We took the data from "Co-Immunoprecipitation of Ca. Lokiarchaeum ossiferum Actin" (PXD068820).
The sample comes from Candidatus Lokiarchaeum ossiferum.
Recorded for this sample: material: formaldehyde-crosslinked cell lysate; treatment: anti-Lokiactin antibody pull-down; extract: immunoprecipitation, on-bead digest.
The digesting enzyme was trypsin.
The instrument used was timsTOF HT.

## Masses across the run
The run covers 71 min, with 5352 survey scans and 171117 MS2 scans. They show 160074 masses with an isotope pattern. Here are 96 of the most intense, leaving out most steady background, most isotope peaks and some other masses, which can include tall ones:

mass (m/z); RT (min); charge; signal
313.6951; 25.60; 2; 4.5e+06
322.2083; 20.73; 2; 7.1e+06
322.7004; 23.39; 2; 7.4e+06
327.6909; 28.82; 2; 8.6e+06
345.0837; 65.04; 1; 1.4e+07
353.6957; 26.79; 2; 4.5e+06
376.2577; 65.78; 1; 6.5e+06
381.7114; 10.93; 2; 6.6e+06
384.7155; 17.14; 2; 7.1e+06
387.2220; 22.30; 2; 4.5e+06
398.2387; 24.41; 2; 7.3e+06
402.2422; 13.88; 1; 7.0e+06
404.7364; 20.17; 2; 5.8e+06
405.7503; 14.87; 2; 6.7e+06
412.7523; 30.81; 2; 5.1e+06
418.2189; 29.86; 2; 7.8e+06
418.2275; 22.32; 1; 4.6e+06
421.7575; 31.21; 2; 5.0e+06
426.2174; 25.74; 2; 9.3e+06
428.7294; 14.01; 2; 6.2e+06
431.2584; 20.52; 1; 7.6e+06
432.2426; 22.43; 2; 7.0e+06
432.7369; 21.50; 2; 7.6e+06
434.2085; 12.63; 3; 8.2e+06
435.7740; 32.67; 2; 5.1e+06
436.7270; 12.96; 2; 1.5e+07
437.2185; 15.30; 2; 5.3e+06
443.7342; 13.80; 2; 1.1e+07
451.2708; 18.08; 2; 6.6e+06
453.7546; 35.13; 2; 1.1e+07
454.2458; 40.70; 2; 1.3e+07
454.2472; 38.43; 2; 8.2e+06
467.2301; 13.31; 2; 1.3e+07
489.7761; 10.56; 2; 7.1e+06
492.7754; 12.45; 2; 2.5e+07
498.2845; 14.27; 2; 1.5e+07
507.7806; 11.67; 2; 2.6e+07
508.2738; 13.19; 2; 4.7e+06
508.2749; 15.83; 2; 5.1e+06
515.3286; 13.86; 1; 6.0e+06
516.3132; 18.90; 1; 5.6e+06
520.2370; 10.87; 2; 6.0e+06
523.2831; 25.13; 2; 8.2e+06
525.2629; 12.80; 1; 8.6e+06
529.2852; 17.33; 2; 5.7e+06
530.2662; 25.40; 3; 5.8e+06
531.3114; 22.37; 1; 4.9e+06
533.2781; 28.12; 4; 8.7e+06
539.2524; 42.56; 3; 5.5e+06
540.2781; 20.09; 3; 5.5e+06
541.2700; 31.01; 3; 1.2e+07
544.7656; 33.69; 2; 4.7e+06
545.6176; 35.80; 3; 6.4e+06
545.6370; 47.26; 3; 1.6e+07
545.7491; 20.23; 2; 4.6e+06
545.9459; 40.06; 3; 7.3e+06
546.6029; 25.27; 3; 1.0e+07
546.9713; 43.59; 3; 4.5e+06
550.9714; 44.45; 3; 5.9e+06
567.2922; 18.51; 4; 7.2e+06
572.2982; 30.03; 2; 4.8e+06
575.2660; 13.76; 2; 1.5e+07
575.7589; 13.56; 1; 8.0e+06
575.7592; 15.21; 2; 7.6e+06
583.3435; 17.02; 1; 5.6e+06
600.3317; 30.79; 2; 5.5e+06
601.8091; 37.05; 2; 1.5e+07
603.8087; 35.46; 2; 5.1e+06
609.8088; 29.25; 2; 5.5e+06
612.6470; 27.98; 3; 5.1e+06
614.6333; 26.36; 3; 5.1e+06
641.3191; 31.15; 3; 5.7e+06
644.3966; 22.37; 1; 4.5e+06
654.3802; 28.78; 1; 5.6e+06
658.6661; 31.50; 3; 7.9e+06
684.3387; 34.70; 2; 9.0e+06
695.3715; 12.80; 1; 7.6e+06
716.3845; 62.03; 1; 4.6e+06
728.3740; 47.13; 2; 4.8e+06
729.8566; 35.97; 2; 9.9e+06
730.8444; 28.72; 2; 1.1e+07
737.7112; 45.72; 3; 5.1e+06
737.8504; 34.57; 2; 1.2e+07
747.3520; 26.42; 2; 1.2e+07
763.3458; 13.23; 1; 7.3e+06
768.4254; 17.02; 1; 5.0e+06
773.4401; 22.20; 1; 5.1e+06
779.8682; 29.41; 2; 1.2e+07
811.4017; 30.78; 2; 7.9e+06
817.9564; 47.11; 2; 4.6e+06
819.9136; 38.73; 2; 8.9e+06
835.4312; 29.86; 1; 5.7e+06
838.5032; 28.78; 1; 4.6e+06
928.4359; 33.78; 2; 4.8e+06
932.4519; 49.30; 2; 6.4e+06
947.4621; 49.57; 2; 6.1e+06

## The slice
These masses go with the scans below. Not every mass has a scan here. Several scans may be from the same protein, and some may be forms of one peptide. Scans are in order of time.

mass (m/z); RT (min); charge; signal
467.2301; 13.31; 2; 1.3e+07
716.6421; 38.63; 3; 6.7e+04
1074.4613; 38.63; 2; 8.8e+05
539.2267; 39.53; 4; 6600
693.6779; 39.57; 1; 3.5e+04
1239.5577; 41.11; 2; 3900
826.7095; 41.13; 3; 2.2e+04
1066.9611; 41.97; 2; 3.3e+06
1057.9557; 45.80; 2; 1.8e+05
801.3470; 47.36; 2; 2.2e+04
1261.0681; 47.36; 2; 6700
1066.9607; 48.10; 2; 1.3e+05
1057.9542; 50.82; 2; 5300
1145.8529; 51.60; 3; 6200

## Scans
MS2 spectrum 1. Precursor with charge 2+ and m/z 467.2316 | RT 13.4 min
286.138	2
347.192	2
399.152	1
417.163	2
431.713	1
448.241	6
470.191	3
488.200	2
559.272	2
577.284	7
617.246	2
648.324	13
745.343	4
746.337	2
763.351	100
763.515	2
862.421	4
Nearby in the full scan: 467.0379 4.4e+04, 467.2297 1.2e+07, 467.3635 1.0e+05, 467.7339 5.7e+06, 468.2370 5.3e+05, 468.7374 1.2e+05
Hits:
  AVDAETAEK	99%
From: Immunoglobulin G-binding protein G (spg, P06654, Streptococcus sp.), a common contaminant
Explained peaks: b3 286.138 | y3 347.192 | int. DAET 417.163 | y8^2 431.713 | y4 448.241 | y5-18 559.272 | y5 577.284 | y6 648.324 | y7-18 745.343 | y7 763.351 | y8 862.421

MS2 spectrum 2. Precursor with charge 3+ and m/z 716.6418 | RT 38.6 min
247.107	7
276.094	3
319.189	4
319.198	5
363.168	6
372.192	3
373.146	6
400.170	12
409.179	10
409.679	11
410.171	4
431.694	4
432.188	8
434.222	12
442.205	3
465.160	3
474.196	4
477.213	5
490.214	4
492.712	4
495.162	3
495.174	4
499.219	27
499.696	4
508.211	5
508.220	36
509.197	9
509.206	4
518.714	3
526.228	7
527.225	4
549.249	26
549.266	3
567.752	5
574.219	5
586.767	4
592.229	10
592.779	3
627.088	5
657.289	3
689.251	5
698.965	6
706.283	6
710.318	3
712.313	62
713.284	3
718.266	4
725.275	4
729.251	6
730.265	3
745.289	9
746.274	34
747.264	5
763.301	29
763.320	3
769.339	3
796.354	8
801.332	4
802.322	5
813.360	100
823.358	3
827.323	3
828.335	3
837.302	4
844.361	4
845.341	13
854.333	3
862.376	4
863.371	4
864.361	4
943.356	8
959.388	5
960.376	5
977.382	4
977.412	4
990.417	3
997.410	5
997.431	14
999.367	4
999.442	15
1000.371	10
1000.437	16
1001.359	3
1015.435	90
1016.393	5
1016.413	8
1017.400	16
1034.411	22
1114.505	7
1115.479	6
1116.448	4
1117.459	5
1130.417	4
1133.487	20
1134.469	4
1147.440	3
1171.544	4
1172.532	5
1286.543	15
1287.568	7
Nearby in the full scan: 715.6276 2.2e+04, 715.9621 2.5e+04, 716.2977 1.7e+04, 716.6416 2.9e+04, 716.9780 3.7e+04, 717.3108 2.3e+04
Hits:
  QYANDNGVDGVW[Oxidation]TYDDATK	90%
From: Immunoglobulin G-binding protein G (spg, P06654, Streptococcus sp.), a common contaminant
Explained peaks: y3 319.198 | b3 363.168 | y4 434.222 | int. YDDA 465.160 | int. DGVW[Oxidation] 474.196 | b4 477.213 | int. TYDD 495.174 | y8-18^2 499.219 | y8^2 508.220 | y5 549.249 | b5-18 574.219 | b5 592.229 | b6-17 689.251 | b6 706.283 | y6 712.313 | b7-18 745.289 | b7-17 746.274 | b7 763.301 | y7 813.360 | b8-18 844.361 | b8-17 845.341 | b8 862.376 | b8 M+1 863.371 | b9-18 959.388 | b9-17 960.376 | b9 977.382 | y8-18 997.431 | y8 1015.435 | b10-18 1016.413 | b10-17 1017.400 | b10 1034.411 | y9 1114.505 | b11-18 1115.479 | b11-17 1116.448 | b11 1133.487 | y10 1171.544 | y11 1286.543

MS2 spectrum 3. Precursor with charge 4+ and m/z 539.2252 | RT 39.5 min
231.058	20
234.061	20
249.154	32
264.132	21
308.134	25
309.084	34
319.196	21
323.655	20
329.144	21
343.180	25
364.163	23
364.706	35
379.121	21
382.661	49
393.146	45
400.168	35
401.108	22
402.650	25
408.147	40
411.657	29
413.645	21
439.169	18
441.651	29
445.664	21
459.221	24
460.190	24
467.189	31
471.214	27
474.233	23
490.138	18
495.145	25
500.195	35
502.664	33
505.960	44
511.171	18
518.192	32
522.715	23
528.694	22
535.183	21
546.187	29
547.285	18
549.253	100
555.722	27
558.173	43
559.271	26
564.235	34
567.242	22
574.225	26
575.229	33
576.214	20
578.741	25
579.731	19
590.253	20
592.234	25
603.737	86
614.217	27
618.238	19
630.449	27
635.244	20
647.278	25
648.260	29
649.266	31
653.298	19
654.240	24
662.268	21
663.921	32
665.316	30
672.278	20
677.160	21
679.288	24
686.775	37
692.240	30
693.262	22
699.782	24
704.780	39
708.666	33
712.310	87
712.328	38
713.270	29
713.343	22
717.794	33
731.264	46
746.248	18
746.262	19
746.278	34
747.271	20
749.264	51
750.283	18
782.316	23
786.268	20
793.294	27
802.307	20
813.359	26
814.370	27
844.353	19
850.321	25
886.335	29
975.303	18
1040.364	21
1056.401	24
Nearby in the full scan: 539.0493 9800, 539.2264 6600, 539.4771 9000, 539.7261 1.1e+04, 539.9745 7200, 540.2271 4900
Hits:
  QYANDNGVDGVWTYDDATK with a sodium ion in place of a proton (+21.982 Da); the site is not settled	40%
From: Immunoglobulin G-binding protein G (spg, P06654, Streptococcus sp.), a common contaminant, if the peptide is right
Explained peaks: a2 264.132 | y3 319.196 | y5 549.253 | b5 614.217 | y6 712.310 | y7 813.359 | y7 M+1 814.370 | b10 1056.401

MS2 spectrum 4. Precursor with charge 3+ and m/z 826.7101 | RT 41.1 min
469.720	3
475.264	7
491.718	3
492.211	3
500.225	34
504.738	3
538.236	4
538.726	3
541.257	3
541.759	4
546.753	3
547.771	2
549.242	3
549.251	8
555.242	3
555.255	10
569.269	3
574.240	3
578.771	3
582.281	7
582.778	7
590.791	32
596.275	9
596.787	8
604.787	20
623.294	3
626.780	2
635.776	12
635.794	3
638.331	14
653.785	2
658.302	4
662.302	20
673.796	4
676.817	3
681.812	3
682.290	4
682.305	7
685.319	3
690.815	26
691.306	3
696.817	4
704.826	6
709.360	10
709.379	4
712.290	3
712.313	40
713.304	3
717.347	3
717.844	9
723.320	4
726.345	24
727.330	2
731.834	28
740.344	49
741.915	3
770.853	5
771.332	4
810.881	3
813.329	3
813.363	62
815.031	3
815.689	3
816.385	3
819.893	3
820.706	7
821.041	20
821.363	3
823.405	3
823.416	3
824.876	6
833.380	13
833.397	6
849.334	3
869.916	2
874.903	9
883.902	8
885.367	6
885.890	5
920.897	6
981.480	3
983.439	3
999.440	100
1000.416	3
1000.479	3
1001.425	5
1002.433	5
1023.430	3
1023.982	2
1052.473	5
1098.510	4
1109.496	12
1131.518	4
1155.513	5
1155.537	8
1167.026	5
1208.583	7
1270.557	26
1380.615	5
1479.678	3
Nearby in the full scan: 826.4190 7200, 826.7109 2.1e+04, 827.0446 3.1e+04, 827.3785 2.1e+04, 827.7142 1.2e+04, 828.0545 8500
Compared with scan 2, this peptide measures about 330.20 Da heavier. Recurring here: scan 2's y5, y6 and y7.
Hits:
  AFKQYANDNGVDGVWTYDDATK	99%
From: Immunoglobulin G-binding protein G (spg, P06654, Streptococcus sp.), a common contaminant
Explained peaks: b8^2 469.720 | b4 475.264 | y8-17^2 491.718 | y8^2 500.225 | y5 549.251 | b10^2 555.255 | y10-18^2 569.269 | b11-17^2 596.275 | b11^2 604.787 | y11-18^2 626.780 | y11^2 635.776 | b5 638.331 | b12-17^2 653.785 | b12^2 662.302 | y12-17^2 676.817 | b13-18^2 681.812 | b13-17^2 682.305 | y12^2 685.319 | b13^2 690.815 | y13-18^2 704.826 | b6 709.360 | y6 712.313 | b14-17^2 731.834 | b14^2 740.344 | y14^2 770.853 | y7 813.363 | precursor-18^3 820.706 | precursor-17^3 821.041 | b7 823.405 | b15-17^2 824.876 | b15^2 833.380 | b16-18^2 874.903 | b16^2 883.902 | y16^2 885.367 | y17^2 920.897 | y8 999.440 | y18^2 1002.433 | b9 1052.473 | y9 1098.510 | b10 1109.496 | y10 1155.537 | b11 1208.583 | y11 1270.557 | b13 1380.615 | b14 1479.678

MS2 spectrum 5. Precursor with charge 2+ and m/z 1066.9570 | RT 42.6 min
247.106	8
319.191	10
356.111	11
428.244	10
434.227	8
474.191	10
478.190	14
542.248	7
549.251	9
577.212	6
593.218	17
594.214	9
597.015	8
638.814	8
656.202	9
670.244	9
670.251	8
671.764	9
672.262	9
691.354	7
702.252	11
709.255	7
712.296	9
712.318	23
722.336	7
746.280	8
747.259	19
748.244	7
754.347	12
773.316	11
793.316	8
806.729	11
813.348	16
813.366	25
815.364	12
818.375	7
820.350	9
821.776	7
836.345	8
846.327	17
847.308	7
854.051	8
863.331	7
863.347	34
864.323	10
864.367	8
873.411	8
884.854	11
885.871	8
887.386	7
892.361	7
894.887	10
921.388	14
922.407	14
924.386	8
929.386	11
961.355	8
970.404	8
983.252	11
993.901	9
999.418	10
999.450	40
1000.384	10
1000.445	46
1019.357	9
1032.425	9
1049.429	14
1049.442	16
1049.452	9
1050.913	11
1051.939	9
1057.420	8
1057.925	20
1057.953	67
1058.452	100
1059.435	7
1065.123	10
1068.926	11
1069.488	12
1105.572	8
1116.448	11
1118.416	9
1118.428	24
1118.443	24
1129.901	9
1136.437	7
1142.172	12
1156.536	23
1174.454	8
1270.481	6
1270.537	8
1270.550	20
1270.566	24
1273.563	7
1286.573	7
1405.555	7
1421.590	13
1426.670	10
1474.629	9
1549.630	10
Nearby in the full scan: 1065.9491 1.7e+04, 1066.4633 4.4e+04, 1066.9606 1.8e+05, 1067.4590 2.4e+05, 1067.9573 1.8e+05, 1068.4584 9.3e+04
Compared with scan 2, this peptide measures about 15.00 Da lighter. The peaks in common include scan 2's y4, y5, y6 and y7.
Hits:
  QYAN[Deamidated]DNGVDGVWTYDDATK	85%
  Q[Deamidated]YANDNGVDGVWTYDDATK	10%
  QYANDN[Deamidated]GVDGVWTYDDATK	5%
Same sequence; the site is what is uncertain.
From: Immunoglobulin G-binding protein G (spg, P06654, Streptococcus sp.), a common contaminant
Explained peaks for the first candidate: y4 434.227 | b4 478.190 | y5 549.251 | b5 593.218 | y6 712.318 | b7-18 746.280 | b7-17 747.259 | y7 813.366 | b8-17 846.327 | b8 863.347 | y16^2 885.871 | y17^2 921.388 | b9-17 961.355 | y8 999.450 | y8 M+1 1000.445 | precursor-18^2 1057.953 | precursor-17^2 1058.452 | b11-18 1116.448 | y11 1270.566 | b13 1421.590 | y13 1426.670

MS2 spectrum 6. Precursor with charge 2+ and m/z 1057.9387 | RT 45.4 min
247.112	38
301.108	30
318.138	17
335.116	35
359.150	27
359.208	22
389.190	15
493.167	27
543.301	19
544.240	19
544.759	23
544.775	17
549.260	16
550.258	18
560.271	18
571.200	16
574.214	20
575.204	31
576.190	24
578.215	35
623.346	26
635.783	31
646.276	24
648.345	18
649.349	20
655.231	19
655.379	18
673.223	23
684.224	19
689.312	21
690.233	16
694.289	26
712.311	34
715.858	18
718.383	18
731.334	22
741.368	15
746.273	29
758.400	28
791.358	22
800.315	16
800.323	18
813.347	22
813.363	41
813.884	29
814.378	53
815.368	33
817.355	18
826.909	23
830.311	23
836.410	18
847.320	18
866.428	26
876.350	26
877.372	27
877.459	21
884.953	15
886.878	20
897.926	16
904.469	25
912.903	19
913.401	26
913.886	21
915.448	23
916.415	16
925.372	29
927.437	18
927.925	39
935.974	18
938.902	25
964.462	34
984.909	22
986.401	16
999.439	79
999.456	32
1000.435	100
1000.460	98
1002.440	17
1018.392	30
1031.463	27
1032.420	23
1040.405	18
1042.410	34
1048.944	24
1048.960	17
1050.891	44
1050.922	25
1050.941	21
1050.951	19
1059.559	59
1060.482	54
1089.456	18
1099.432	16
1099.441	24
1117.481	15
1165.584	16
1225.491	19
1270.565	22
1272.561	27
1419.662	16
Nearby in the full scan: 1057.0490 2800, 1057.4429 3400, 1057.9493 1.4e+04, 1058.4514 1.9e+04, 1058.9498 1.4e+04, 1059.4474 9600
Hits:
  QYANDN[Ammonia-loss]GVDGVWTYDDATK	10%
  QYAN[Ammonia-loss]DNGVDGVWTYDDATK	10%
  Q[Ammonia-loss]YANDNGVDGVWTYDDATK	5%
Same sequence; the site is what is uncertain.
From: Immunoglobulin G-binding protein G (spg, P06654, Streptococcus sp.), a common contaminant, if the peptide is right
Explained peaks for the first candidate: y5 549.260 | b5-17 575.204 | y11^2 635.783 | y6 712.311 | b7 746.273 | y7 813.363 | y18-18^2 984.909 | y8 999.439 | precursor-18^2 1048.944 | b11-17 1099.432 | y11 1270.565

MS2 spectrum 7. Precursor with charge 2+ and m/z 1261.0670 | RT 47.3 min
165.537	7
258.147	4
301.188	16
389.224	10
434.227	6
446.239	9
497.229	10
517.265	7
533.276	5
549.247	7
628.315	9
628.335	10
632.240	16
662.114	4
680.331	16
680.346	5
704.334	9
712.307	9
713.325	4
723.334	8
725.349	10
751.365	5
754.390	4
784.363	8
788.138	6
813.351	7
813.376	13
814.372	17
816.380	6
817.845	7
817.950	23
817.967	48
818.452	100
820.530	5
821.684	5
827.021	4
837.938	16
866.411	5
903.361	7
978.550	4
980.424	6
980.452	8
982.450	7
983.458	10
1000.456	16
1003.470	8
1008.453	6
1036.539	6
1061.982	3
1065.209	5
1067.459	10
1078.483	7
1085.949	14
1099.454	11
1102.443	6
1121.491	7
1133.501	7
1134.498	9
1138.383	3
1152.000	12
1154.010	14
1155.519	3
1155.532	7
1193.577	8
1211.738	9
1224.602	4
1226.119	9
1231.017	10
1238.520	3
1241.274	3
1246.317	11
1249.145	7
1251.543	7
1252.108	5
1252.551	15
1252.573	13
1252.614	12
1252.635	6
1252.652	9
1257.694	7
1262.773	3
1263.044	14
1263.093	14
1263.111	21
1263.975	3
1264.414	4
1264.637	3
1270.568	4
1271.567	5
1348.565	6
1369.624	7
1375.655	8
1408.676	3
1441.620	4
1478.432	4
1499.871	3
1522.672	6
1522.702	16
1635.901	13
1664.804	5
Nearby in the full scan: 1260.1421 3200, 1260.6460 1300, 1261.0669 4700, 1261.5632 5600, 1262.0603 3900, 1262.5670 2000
Hits:
  AFK[Carbamyl]QYANDNGVDGVWTYDDATK	35%
From: Immunoglobulin G-binding protein G (spg, P06654, Streptococcus sp.), a common contaminant, if the peptide is right
Explained peaks: y3-18 301.188 | y4 434.227 | y5 549.247 | y6 712.307 | y7 813.351 | b7 866.411 | b10-18 1134.498 | y20^2 1152.000 | y10 1155.532 | precursor-17^2 1252.551 | y11 1270.568 | y11 M+1 1271.567 | b12-18 1348.565 | y12 1369.624 | y14-18 1522.672 | b14 1522.702

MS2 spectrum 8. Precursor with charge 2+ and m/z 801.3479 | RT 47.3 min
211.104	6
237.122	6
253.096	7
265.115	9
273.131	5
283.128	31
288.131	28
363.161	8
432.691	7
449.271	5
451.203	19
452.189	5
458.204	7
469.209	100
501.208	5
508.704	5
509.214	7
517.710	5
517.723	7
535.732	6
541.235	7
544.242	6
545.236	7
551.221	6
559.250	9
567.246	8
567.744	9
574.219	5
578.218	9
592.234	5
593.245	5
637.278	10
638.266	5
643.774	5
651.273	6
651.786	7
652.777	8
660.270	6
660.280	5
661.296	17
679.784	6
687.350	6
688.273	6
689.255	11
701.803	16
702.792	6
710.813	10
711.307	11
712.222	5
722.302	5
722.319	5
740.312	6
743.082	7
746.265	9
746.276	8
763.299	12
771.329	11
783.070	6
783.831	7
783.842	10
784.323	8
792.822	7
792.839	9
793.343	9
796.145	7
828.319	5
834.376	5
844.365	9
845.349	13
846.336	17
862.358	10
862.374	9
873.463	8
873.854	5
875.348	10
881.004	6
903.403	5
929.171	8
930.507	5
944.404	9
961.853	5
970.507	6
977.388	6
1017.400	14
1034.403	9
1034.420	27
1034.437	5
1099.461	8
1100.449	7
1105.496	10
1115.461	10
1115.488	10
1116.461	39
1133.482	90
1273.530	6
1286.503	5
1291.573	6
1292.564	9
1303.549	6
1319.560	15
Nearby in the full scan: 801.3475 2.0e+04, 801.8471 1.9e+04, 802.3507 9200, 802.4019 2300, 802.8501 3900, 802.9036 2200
Relative to scan 2, the neutral mass is about 546.22 Da lighter. Recurring here: scan 2's b3, b5, b7, b8, b9, b10 and b11. Shifted by that mass: that scan's y8 to 469.209 (y3 here), y11 to 740.312 (y6 here).
Hits:
  QYANDNGVDGVWTY	99%
From: Immunoglobulin G-binding protein G (spg, P06654, Streptococcus sp.), a common contaminant
Explained peaks: y2-18 265.115 | y2 283.128 | int. WT 288.131 | b3 363.161 | y3-18 451.203 | int. DGVW 458.204 | y3 469.209 | b5-18 574.219 | b5 592.234 | b6-18 688.273 | b6-17 689.255 | y6-18 722.319 | y6 740.312 | b7-17 746.276 | b7 763.299 | precursor-17^2 792.839 | precursor-17^2 M+1 793.343 | a8 834.376 | b8-18 844.365 | b8-17 845.349 | b8 862.374 | b9 977.388 | b10-17 1017.400 | b10 1034.420 | b11-18 1115.488 | b11-17 1116.461 | b11 1133.482 | a12 1291.573 | y12-18 1292.564 | b12 1319.560

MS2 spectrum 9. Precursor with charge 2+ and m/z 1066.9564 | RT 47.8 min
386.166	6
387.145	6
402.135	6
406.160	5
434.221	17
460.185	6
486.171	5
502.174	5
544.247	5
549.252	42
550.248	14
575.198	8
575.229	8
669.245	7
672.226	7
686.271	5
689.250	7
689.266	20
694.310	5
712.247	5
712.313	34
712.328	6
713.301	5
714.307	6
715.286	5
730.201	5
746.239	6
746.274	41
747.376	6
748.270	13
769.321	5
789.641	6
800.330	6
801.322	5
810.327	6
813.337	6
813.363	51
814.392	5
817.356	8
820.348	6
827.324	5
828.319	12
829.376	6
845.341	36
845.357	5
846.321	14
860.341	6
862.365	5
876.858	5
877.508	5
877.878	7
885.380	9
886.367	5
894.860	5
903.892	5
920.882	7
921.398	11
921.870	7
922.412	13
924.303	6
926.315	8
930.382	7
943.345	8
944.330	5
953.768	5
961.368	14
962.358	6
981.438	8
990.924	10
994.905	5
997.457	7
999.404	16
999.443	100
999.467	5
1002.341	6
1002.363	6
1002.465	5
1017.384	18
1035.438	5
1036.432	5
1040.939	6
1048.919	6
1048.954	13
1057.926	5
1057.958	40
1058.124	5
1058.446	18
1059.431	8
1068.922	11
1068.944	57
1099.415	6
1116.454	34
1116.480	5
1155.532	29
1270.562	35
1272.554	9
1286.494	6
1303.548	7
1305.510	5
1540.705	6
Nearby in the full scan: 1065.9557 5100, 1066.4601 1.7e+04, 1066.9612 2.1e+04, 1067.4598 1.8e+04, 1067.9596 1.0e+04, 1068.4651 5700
Hits:
  Q[Deamidated]YANDNGVDGVWTYDDATK	40%
  QYANDN[Deamidated]GVDGVWTYDDATK	40%
  QYAN[Deamidated]DNGVDGVWTYDDATK	15%
Same sequence; the site is what is uncertain.
From: Immunoglobulin G-binding protein G (spg, P06654, Streptococcus sp.), a common contaminant
Explained peaks for the first candidate: int. DNGV 386.166 | y4 434.221 | b4-18 460.185 | y5 549.252 | b6-18 689.250 | y6-18 694.310 | y6 712.313 | b7-18 746.274 | y7 813.363 | b8-18 845.341 | b8-17 846.321 | y16^2 885.380 | y8-18 981.438 | y8 999.443 | b10-18 1017.384 | precursor-18^2 1057.958 | precursor-17^2 1058.446 | b11-18 1116.454 | y10 1155.532 | y11 1270.562 | y14 1540.705

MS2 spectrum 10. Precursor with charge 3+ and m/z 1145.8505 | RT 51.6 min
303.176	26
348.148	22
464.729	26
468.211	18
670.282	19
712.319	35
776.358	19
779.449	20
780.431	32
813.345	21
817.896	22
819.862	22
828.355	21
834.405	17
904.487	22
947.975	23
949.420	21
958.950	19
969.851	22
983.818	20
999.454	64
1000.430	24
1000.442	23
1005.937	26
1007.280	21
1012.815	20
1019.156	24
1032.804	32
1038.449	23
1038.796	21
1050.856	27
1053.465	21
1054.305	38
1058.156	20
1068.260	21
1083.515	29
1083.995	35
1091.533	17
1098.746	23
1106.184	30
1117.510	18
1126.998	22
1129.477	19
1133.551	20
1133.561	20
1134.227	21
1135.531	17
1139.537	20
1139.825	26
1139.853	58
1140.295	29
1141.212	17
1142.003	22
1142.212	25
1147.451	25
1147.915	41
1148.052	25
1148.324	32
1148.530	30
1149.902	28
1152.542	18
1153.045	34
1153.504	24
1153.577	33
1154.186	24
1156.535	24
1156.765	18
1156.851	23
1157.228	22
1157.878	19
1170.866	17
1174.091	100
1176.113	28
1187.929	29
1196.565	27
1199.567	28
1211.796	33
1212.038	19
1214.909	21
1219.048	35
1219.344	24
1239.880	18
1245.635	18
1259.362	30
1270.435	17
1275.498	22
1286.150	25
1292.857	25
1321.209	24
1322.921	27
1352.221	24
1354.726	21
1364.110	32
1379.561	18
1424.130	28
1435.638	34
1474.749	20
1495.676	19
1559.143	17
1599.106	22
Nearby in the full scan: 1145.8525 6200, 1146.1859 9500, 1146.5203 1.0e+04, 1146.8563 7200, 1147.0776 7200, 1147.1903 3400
Hits:
  AVDAETAEKAFK[Carbamyl]QYANDNGVDGVWTYDDATK	20%
  AVDAETAEKAFKQYANDNGVDGVWTYDDATK[Carbamyl]	5%
Same sequence; the site is what is uncertain.
From: Immunoglobulin G-binding protein G (spg, P06654, Streptococcus sp.), a common contaminant, if the peptide is right
Explained peaks for the first candidate: y6-17^2 348.148 | b5-18 468.211 | y6 712.319 | y15-17^2 819.862 | y15^2 828.355 | y8 999.454 | b20^2 1083.515 | b11 1133.551 | precursor-18^3 1139.853 | b23^2 1219.048 | b26-17^2 1435.638

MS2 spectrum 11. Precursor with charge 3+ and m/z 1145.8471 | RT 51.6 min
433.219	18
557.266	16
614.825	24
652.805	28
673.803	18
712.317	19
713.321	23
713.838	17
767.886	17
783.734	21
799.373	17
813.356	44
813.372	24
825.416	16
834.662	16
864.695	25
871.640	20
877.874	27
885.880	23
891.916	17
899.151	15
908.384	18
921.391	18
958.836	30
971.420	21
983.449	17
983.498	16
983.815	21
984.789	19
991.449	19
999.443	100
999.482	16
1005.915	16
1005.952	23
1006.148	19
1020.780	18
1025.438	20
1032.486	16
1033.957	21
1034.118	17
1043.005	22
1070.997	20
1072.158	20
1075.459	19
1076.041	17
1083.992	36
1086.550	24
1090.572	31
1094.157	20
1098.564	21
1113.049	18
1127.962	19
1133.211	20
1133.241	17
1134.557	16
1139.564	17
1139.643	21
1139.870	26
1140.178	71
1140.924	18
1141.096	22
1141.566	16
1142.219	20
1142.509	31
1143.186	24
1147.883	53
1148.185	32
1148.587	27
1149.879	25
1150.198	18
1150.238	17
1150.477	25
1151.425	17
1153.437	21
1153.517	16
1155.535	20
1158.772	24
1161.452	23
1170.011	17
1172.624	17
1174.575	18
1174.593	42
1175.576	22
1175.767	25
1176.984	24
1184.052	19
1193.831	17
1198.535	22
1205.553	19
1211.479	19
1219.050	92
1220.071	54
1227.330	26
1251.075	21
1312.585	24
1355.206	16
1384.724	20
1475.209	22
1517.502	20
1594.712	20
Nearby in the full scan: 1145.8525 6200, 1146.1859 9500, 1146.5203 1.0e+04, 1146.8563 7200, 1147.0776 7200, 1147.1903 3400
Hits:
  AVDAETAEK[Carbamyl]AFKQYANDNGVDGVWTYDDATK	20%
  AVDAETAEKAFK[Carbamyl]QYANDNGVDGVWTYDDATK	10%
Same sequence; the site is what is uncertain.
From: Immunoglobulin G-binding protein G (spg, P06654, Streptococcus sp.), a common contaminant, if the peptide is right
Explained peaks for the first candidate: y6 712.317 | y13^2 713.838 | y7 813.356 | y8 999.443 | b19^2 1033.957 | precursor-18^3 1139.870 | precursor-17^3 1140.178 | y10 1155.535 | b23^2 1219.050 | b29^2 1594.712

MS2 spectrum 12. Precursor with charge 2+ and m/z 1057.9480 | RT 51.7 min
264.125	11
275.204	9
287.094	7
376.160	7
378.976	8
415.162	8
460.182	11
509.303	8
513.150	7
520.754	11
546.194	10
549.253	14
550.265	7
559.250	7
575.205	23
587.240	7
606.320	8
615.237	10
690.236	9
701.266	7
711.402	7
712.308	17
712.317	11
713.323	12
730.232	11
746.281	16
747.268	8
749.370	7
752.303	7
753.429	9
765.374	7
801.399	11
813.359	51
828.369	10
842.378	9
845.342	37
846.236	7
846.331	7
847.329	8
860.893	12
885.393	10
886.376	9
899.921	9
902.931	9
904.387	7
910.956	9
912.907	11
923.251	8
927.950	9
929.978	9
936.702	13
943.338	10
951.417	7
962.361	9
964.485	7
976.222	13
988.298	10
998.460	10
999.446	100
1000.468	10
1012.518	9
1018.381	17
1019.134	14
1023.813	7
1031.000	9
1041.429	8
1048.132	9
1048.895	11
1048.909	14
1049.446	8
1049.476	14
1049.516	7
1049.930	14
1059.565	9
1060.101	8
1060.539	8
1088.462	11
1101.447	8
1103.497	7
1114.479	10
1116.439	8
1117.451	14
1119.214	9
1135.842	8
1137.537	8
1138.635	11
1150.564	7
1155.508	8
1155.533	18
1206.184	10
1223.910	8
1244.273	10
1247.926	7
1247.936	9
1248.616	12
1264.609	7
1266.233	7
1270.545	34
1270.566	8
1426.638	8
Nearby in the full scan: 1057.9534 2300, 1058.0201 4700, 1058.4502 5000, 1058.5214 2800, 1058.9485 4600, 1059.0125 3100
Against scan 5, the neutral mass is about 18.02 Da lighter. Shared peaks include scan 5's y5, y6, y7, y8 and y11. Moved by the same mass: scan 5's b4 to 460.182, b5 to 575.205, b8 to 845.342.
Hits:
  [Gln->pyro-Glu]-QYANDNGVDGVWTYDDATK	99%
From: Immunoglobulin G-binding protein G (spg, P06654, Streptococcus sp.), a common contaminant
Explained peaks: b4 460.182 | y5 549.253 | int. VWTY 550.265 | b5 575.205 | y6 712.317 | b7 746.281 | y7 813.359 | y15^2 828.369 | b8 845.342 | y16^2 885.393 | b9-17 943.338 | y8 999.446 | precursor-17^2 1049.446 | a11 1088.462 | b11 1116.439 | y10-18 1137.537 | y10 1155.533 | y11 1270.566 | y13 1426.638

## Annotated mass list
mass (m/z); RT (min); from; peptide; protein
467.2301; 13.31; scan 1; AVDAETAEK; spg of Streptococcus sp., a contaminant
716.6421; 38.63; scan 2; QYANDNGVDGVW[Oxidation]TYDDATK; spg of Streptococcus sp., a contaminant
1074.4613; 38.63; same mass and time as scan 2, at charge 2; QYANDNGVDGVW[Oxidation]TYDDATK; spg of Streptococcus sp., a contaminant
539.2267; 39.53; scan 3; QYANDNGVDGVWTYDDATK plus a sodium ion in place of a proton (+21.982 Da), site not determined (only a guess); spg of Streptococcus sp., a contaminant, if the peptide is right
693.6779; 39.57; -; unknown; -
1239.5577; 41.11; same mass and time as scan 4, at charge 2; AFKQYANDNGVDGVWTYDDATK; spg of Streptococcus sp., a contaminant
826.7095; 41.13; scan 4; AFKQYANDNGVDGVWTYDDATK; spg of Streptococcus sp., a contaminant
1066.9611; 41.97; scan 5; QYAN[Deamidated]DNGVDGVWTYDDATK (site uncertain); spg of Streptococcus sp., a contaminant
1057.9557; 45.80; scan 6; QYANDN[Ammonia-loss]GVDGVWTYDDATK (only a guess); spg of Streptococcus sp., a contaminant, if the peptide is right
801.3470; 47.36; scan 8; QYANDNGVDGVWTY; spg of Streptococcus sp., a contaminant
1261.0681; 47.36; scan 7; AFK[Carbamyl]QYANDNGVDGVWTYDDATK (only a guess); spg of Streptococcus sp., a contaminant, if the peptide is right
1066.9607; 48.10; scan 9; Q[Deamidated]YANDNGVDGVWTYDDATK (site uncertain); spg of Streptococcus sp., a contaminant
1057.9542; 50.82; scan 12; [Gln->pyro-Glu]-QYANDNGVDGVWTYDDATK; spg of Streptococcus sp., a contaminant
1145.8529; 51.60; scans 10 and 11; AVDAETAEK[Carbamyl]AFKQYANDNGVDGVWTYDDATK (only a guess); spg of Streptococcus sp., a contaminant, if the peptide is right

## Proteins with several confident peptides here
- Scans 1, 2, 4, 5, 8, 9 and 12: 4 peptides of Immunoglobulin G-binding protein G (spg, P06654, Streptococcus sp.), a common contaminant. These scans cover residues 316-346 of its 448 residues. Scans 3, 6, 7, 10 and 11 may belong here too.